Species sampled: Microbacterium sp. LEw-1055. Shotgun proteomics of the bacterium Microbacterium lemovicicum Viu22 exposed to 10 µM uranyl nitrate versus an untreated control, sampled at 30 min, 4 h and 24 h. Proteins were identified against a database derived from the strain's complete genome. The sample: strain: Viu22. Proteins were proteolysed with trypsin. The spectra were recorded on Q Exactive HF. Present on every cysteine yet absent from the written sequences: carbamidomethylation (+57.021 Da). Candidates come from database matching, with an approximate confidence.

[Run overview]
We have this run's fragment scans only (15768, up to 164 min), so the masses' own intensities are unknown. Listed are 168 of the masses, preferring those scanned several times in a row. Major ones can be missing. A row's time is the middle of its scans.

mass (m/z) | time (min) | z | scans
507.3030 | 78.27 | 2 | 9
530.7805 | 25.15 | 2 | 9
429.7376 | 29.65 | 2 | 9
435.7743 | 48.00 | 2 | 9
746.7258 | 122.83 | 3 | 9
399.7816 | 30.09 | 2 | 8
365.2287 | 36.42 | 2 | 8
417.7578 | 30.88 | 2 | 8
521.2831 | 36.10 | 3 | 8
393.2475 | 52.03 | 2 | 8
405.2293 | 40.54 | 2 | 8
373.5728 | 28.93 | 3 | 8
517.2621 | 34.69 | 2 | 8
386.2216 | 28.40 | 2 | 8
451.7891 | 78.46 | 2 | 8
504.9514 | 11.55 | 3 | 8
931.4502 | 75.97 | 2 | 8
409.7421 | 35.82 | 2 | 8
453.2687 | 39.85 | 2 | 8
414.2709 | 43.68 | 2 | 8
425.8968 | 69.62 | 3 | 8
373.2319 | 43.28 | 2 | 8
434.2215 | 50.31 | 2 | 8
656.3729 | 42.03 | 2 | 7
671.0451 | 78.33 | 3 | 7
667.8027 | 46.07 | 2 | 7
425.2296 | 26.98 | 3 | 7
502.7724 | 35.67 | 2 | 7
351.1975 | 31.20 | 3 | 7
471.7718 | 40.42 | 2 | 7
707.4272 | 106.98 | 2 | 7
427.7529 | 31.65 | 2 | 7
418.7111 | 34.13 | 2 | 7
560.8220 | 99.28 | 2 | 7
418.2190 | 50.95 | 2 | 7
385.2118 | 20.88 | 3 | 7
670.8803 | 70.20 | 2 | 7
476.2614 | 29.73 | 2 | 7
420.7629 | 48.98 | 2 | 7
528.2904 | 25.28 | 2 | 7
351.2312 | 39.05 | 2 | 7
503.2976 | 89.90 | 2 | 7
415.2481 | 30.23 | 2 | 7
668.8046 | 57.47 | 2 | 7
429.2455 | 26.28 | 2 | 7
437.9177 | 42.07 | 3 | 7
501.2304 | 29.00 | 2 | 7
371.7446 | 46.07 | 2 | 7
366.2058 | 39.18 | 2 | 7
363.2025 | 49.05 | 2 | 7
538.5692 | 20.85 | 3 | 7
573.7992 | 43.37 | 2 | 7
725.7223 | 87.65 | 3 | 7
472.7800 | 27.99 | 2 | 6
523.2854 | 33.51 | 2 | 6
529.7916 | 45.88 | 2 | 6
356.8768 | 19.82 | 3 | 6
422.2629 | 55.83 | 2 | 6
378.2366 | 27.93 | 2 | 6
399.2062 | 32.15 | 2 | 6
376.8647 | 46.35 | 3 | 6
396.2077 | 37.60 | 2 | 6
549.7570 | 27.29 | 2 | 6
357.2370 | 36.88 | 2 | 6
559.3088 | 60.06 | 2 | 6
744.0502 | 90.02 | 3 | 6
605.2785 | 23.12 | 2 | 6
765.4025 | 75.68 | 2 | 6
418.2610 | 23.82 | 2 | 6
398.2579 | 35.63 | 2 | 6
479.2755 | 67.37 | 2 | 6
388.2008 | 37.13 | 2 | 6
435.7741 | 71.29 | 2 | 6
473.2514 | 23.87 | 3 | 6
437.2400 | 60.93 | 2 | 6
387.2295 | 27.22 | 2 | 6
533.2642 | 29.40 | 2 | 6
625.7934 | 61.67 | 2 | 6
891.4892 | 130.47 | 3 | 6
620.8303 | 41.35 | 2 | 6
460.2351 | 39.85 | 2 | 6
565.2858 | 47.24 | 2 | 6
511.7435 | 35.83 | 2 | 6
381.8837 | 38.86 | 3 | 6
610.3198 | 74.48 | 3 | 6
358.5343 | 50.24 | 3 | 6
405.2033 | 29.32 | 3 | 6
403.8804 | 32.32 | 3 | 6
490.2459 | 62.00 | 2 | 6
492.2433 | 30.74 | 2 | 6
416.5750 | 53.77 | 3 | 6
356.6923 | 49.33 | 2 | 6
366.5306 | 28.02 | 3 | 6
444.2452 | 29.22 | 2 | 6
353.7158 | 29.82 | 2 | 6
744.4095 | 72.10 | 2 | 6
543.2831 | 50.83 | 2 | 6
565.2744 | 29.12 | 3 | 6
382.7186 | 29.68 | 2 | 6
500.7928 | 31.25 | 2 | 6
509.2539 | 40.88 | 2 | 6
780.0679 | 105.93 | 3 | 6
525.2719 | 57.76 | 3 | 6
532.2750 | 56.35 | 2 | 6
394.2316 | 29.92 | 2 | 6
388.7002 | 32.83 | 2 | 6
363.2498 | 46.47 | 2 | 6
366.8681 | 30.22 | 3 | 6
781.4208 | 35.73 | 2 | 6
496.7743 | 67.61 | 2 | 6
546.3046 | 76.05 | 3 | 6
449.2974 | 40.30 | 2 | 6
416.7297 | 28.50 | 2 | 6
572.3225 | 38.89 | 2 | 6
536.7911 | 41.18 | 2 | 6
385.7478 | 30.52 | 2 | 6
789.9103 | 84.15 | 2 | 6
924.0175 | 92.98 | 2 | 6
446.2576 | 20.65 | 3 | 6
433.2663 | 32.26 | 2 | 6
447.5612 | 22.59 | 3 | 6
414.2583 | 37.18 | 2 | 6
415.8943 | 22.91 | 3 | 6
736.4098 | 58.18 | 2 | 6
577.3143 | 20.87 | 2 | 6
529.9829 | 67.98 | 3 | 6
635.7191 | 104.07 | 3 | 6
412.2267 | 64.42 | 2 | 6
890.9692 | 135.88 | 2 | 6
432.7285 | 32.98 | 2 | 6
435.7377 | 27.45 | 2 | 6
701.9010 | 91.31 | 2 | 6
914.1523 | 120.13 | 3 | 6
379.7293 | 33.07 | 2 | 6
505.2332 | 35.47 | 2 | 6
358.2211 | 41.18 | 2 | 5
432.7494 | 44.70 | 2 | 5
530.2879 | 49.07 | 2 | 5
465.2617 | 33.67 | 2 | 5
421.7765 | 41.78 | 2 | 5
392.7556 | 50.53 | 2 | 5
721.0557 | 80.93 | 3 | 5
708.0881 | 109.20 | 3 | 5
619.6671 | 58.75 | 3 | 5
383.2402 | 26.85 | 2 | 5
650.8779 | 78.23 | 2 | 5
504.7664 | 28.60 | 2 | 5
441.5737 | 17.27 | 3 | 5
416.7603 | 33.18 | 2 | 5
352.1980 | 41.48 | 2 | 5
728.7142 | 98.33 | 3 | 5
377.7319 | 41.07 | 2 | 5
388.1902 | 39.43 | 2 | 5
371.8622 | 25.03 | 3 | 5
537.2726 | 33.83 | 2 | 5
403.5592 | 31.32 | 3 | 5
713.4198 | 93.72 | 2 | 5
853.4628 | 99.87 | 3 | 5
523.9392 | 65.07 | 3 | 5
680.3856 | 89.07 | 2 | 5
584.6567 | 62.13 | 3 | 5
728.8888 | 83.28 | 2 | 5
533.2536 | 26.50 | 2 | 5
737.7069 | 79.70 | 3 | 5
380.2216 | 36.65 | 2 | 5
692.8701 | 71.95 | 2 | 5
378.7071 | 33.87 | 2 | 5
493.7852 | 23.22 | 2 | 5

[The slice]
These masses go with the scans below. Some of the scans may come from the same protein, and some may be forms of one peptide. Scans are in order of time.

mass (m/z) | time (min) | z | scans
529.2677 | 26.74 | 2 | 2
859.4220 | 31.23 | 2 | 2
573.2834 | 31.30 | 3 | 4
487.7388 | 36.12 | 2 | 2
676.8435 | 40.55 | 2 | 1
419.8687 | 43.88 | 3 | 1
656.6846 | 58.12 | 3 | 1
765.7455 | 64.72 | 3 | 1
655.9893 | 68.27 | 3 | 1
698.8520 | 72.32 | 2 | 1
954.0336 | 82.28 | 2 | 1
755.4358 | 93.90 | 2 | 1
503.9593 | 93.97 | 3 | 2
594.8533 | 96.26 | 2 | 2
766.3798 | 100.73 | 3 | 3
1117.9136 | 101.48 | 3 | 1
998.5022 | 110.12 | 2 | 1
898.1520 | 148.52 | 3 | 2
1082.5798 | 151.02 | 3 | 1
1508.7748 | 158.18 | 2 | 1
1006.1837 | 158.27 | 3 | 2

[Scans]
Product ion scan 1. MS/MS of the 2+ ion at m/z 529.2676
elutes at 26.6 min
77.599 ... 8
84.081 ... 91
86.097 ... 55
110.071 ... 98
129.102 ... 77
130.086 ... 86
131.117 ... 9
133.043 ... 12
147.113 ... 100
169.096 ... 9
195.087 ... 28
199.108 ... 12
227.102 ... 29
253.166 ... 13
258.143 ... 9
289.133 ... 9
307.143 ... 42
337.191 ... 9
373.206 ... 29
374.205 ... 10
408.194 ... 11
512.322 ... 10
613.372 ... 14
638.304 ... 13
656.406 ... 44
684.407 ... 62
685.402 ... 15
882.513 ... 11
Proposed peptide: HGNVMVICK
P(correct): 99%
Other possibilities: n/a
Peak assignments: Imm-K-NH3 (84.08); Imm-L/I (86.10); Imm-H (110.07); y1-H2O (129.10); y1-NH3 (130.09); Imm-C(cam) (133.04); y1 (147.11); b2 (195.09); y2-H2O (289.13); y2 (307.14); b4 (408.19); b6 (638.30)

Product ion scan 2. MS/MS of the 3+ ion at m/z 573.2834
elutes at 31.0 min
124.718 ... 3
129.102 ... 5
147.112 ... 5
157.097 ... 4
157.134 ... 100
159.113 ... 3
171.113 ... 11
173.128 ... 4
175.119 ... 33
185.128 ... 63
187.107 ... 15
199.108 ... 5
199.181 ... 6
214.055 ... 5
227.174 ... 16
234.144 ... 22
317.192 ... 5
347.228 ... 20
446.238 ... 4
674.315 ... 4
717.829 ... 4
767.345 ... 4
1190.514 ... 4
Proposed peptide: ALVSPTSSDEEREAAR
P(correct): 90%
Other possibilities: n/a
Peak assignments: a2 (157.13); internal VS-CO (159.11); internal PT-CO (171.11); y1 (175.12); b2 (185.13); internal VS (187.11); internal PT (199.11); y3 (317.19); y4 (446.24); y12++ (674.32); y13++ (717.83)

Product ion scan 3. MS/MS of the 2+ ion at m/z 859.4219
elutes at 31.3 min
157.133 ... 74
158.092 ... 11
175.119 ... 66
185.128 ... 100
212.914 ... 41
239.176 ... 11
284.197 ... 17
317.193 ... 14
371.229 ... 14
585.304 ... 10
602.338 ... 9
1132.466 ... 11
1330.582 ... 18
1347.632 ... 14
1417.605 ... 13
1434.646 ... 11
Same neutral mass as scan 2, in a different charge state and at about the same time. Recurring here: that scan's b2, y1 and y3.
Proposed peptide: ALVSPTSSDEEREAAR
P(correct): 90%
Other possibilities: n/a
Peak assignments: a2 (157.13); y1-NH3 (158.09); y1 (175.12); b2 (185.13); b3 (284.20); y3 (317.19); b4 (371.23); y5-NH3 (585.30); y5 (602.34); y12-NH3 (1330.58); y13 (1434.65)

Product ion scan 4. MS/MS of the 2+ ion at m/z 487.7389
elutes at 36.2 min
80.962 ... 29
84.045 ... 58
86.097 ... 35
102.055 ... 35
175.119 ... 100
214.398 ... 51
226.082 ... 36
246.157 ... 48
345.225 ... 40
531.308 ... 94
Proposed peptide: ENAEWVAR
P(correct): 98%
Other possibilities: n/a
Peak assignments: Imm-E-H2O (84.05); a1 (102.06); y1 (175.12); b2-H2O (226.08); y2 (246.16); y3 (345.23); y4 (531.31)

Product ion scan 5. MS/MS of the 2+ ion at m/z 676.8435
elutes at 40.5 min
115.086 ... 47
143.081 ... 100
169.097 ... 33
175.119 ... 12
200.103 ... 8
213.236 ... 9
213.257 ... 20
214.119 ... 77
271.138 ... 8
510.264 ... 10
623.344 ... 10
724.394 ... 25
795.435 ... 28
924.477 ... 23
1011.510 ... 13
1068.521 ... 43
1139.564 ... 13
Proposed peptide: AAAAGSEATLTYAR
P(correct): 99%
Other possibilities: n/a
Peak assignments: a2 (115.09); b2 (143.08); y1 (175.12); internal AAG (200.10); b3 (214.12); internal AAAG (271.14); y4 (510.26); y5 (623.34); y6 (724.39); y7 (795.44); y8 (924.48); y9 (1011.51); y10 (1068.52); y11 (1139.56)

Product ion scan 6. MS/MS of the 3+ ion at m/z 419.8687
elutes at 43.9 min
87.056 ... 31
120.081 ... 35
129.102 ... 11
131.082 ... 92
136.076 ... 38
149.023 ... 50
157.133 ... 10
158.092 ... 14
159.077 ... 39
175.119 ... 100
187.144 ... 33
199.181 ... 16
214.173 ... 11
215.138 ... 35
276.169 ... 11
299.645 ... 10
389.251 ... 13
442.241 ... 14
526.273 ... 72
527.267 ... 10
Proposed peptide: unidentified

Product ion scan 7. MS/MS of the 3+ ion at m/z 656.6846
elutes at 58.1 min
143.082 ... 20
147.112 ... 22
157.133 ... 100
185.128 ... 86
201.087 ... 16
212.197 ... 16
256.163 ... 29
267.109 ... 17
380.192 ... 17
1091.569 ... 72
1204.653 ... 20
Proposed peptide: LAAELEHLSTTGREEIAK
P(correct): 90%
Other possibilities: n/a
Peak assignments: internal AA (143.08); y1 (147.11); a2 (157.13); b2 (185.13); internal AE (201.09); b3 (256.16); internal EH (267.11); internal LEH (380.19); y10 (1091.57); y11 (1204.65)

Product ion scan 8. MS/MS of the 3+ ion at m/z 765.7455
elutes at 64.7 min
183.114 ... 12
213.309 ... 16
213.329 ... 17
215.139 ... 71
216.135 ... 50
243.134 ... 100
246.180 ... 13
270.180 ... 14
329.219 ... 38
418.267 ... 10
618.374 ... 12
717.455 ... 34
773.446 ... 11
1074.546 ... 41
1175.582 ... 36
Proposed peptide: SKLVGGDHAGEEAEVVVTVTAVK
P(correct): 90%
Other possibilities: n/a
Peak assignments: b2 (216.14); y2 (246.18); internal LVG (270.18); b3 (329.22); y4 (418.27); y6 (618.37); y7 (717.46)

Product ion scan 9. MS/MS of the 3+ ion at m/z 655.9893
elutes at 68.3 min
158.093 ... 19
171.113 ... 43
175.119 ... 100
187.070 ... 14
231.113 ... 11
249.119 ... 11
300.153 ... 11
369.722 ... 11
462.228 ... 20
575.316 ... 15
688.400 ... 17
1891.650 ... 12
Proposed peptide: LGEFEAGRESSDLLTADR
P(correct): 90%
Other possibilities: n/a
Peak assignments: y1-NH3 (158.09); b2 (171.11); y1 (175.12); internal GE (187.07); b3 (300.15); y4 (462.23); y5 (575.32); y6 (688.40)

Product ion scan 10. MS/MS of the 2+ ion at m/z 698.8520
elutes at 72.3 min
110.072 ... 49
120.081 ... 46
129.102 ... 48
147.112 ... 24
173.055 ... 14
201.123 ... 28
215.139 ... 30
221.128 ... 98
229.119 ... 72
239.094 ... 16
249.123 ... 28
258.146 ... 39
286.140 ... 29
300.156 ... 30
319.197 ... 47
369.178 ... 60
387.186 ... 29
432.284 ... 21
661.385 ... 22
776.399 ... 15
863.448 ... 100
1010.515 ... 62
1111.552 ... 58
Proposed peptide: DGITFSDGTALTAK
P(correct): 99%
Other possibilities: n/a
Peak assignments: Imm-F (120.08); y1-H2O (129.10); y1 (147.11); b2 (173.06); y2-NH3 (201.12); internal IT (215.14); internal TF-CO (221.13); internal TF (249.12); a3 (258.15); b3 (286.14); y3 (319.20); b4-H2O (369.18); b4 (387.19); y4 (432.28); y7 (661.39); y9 (863.45); y10 (1010.52); y11 (1111.55)

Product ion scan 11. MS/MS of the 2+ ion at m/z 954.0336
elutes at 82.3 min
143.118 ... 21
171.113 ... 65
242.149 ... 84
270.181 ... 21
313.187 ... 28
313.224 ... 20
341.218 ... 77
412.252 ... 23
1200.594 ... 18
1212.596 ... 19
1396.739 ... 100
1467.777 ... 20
Proposed peptide: AVAVVAPVGPTETAQELVR
P(correct): 90%
Other possibilities: n/a
Peak assignments: a2 (143.12); b2 (171.11); b3 (242.15); internal VAV (270.18); a4 (313.22); b4 (341.22); y13 (1396.74); y14 (1467.78)

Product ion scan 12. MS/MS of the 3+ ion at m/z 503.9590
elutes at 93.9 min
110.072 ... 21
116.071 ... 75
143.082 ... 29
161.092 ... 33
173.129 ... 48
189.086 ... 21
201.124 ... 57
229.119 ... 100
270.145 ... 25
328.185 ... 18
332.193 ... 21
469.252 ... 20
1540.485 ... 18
Proposed peptide: STVEVVLTVLHAGGK
P(correct): 60%
Other possibilities: other, 40%
From: DNA gyrase subunit B (gyrB, A0A4Y3QPB6, Microbacterium testaceum), if the peptide is right
Peak assignments: Imm-H (110.07); a2 (161.09); b2 (189.09); b3-H2O (270.15); internal VEV (328.19); y4 (332.19); y5 (469.25)

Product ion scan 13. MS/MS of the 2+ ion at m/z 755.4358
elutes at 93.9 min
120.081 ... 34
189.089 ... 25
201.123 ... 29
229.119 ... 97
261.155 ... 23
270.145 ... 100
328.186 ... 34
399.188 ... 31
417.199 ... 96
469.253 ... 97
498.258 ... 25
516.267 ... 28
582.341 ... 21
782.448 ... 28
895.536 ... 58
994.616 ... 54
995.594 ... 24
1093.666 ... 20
Proposed peptide: STVEVVLTVLHAGGK
P(correct): 99%
Other possibilities: n/a
From: DNA gyrase subunit B (gyrB, A0A4Y3QPB6, Microbacterium testaceum)
Peak assignments: b2 (189.09); internal TV (201.12); internal VE (229.12); y3 (261.16); b3-H2O (270.15); internal VEV (328.19); b4-H2O (399.19); b4 (417.20); y5 (469.25); b5-H2O (498.26); b5 (516.27); y6 (582.34); y8 (782.45); y9 (895.54); y10 (994.62); y11 (1093.67)

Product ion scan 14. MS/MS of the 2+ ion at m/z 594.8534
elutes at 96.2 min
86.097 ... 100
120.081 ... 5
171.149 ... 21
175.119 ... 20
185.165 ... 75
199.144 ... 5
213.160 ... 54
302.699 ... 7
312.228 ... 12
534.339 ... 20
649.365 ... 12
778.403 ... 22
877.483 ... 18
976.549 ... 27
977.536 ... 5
Proposed peptide: IVVVEDFVLR
P(correct): 99%
Other possibilities: n/a
Peak assignments: Imm-L/I (86.10); Imm-F (120.08); internal VV-CO (171.15); y1 (175.12); a2 (185.17); internal VV (199.14); b2 (213.16); b3 (312.23); y4 (534.34); y5 (649.37); y6 (778.40); y7 (877.48); y8 (976.55)

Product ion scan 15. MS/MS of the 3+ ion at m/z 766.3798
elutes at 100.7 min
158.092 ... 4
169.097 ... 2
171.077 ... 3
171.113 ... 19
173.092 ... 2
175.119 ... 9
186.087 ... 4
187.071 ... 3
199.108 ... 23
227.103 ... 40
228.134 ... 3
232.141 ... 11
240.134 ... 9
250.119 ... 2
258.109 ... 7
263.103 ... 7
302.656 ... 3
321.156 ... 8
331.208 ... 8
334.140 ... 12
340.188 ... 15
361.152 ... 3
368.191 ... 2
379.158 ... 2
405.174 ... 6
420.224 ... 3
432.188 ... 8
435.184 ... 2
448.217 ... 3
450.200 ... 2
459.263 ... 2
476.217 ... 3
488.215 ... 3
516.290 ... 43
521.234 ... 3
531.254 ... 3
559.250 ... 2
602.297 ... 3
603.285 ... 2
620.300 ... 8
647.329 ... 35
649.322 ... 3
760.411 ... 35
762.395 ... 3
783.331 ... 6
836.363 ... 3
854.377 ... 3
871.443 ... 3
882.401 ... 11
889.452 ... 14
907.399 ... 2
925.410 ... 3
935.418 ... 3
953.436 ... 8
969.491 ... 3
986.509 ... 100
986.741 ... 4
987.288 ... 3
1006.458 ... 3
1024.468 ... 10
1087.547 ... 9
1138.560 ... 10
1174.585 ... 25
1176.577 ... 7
Proposed peptide: VAGGYTAFDAAVSTPELMGQVGR
P(correct): 99%
Other possibilities: n/a
Peak assignments: y1-NH3 (158.09); b2 (171.11); internal TA (173.09); y1 (175.12); internal GQ (186.09); internal DA (187.07); internal TP (199.11); internal PE (227.10); b3 (228.13); y2 (232.14); internal DAA (258.11); internal FD (263.10); y3 (331.21); internal AFD (334.14); internal PEL (340.19); internal GGYT (379.16); internal AFDA (405.17); a5 (420.22); internal TAFD (435.18); b5 (448.22); y4 (459.26); y5 (516.29); b6-H2O (531.25); b7-H2O (602.30); b7 (620.30); y6 (647.33); y7 (760.41); y8-H2O (871.44); b9 (882.40); y8 (889.45); b10-H2O (935.42); b10 (953.44); y9-NH3 (969.49); y9 (986.51); b11-H2O (1006.46); b11 (1024.47); y10 (1087.55); y11 (1174.59)

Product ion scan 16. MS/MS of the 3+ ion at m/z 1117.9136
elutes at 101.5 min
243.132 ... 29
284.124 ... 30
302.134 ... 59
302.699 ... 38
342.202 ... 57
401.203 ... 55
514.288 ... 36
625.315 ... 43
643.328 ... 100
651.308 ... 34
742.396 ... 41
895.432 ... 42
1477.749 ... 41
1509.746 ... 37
Proposed peptide: ATEVLEVIPAGAEPLPATDGYYREELAHLAR
P(correct): 60%
Other possibilities: other, 40%
Peak assignments: internal LE (243.13); b3-H2O (284.12); b3 (302.13); internal EVL (342.20); b4 (401.20); b5 (514.29); b6-H2O (625.32); b6 (643.33); b7 (742.40); y12 (1477.75)

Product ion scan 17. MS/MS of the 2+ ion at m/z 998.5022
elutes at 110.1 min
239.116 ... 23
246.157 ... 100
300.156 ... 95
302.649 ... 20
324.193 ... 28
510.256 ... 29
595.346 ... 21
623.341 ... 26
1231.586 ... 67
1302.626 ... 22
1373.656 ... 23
Proposed peptide: (pyro)-QVLEGIAAGEGSAQEVIDAR
P(correct): 90%
Other possibilities: n/a
Peak assignments: y2 (246.16); internal LEG (300.16); b3 (324.19); b5 (510.26); a6 (595.35); b6 (623.34); y12 (1231.59); y13 (1302.63); y14 (1373.66)

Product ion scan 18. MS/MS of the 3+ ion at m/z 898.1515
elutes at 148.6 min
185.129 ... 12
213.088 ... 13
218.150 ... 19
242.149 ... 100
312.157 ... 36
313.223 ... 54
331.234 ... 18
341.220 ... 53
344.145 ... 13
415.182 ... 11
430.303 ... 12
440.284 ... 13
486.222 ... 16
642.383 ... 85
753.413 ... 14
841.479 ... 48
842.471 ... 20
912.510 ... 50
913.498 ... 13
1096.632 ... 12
Proposed peptide: GLAVVSDDGALIAAIDDALAAQPDVLAK
P(correct): 90%
Other possibilities: n/a
From: Aspartyl/glutamyl-tRNA(Asn/Gln) amidotransferase subunit B (gatB, A0A2T7WN55, Microbacterium testaceum)
Peak assignments: internal LA (185.13); internal PD (213.09); y2 (218.15); b3 (242.15); internal PDV (312.16); y3-H2O (313.22); y3 (331.23); b4 (341.22); internal IDD (344.15); internal AIDD (415.18); y4 (430.30); b5 (440.28); y6 (642.38); y7-NH3 (753.41); y8 (841.48); y9 (912.51); y11 (1096.63)

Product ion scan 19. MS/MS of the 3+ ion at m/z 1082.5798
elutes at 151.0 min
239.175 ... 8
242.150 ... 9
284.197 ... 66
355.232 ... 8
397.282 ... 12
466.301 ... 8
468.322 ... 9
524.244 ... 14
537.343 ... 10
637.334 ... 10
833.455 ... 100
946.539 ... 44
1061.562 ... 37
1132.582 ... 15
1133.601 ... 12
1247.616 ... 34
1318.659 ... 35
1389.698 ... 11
Proposed peptide: no reliable match

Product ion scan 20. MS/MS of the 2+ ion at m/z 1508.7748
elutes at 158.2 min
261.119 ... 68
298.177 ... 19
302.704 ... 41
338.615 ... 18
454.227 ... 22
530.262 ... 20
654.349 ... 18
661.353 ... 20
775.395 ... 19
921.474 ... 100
Proposed peptide: ISPDLQGELDTISAGIIDGSIPVTSYLNQ
P(correct): 60%
Other possibilities: other, 40%
Peak assignments: y2 (261.12); b3 (298.18); internal PDLQ (454.23); b6 (654.35); internal PVTSYL (661.35); y8 (921.47)

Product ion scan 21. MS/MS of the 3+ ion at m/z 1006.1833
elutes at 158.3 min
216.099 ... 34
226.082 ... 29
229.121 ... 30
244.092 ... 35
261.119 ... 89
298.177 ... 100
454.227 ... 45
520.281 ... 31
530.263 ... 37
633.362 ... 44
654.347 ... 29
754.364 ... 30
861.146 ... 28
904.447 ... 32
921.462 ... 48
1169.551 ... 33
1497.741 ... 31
Proposed peptide: ISPDLQGELDTISAGIIDGSIPVTSYLNQ
P(correct): 60%
Other possibilities: other, 40%
Peak assignments: internal SAG (216.10); y2-NH3 (244.09); y2 (261.12); b3 (298.18); internal PDLQ (454.23); b6 (654.35); y8-NH3 (904.45); y8 (921.46); b11 (1169.55); b15 (1497.74)

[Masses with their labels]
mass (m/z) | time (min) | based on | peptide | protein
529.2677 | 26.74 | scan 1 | HGNVMVICK | -
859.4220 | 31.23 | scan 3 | ALVSPTSSDEEREAAR | -
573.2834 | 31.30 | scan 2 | ALVSPTSSDEEREAAR | -
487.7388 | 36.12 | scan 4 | ENAEWVAR | -
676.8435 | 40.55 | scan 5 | AAAAGSEATLTYAR | -
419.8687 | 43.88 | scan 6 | no label | -
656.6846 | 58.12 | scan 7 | LAAELEHLSTTGREEIAK | -
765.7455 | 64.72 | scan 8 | SKLVGGDHAGEEAEVVVTVTAVK | -
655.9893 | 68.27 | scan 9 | LGEFEAGRESSDLLTADR | -
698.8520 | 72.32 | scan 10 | DGITFSDGTALTAK | -
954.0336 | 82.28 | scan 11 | AVAVVAPVGPTETAQELVR | -
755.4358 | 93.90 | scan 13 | STVEVVLTVLHAGGK | gyrB
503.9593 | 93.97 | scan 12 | STVEVVLTVLHAGGK (uncertain) | gyrB, if the peptide is right
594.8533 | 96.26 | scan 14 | IVVVEDFVLR | -
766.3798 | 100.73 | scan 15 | VAGGYTAFDAAVSTPELMGQVGR | -
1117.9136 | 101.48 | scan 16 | ATEVLEVIPAGAEPLPATDGYYREELAHLAR (uncertain) | -
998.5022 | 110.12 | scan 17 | (pyro)-QVLEGIAAGEGSAQEVIDAR | -
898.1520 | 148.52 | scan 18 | GLAVVSDDGALIAAIDDALAAQPDVLAK | gatB
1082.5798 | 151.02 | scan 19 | no label | -
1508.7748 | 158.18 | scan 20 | ISPDLQGELDTISAGIIDGSIPVTSYLNQ (uncertain) | -
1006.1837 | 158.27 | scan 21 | ISPDLQGELDTISAGIIDGSIPVTSYLNQ (uncertain) | -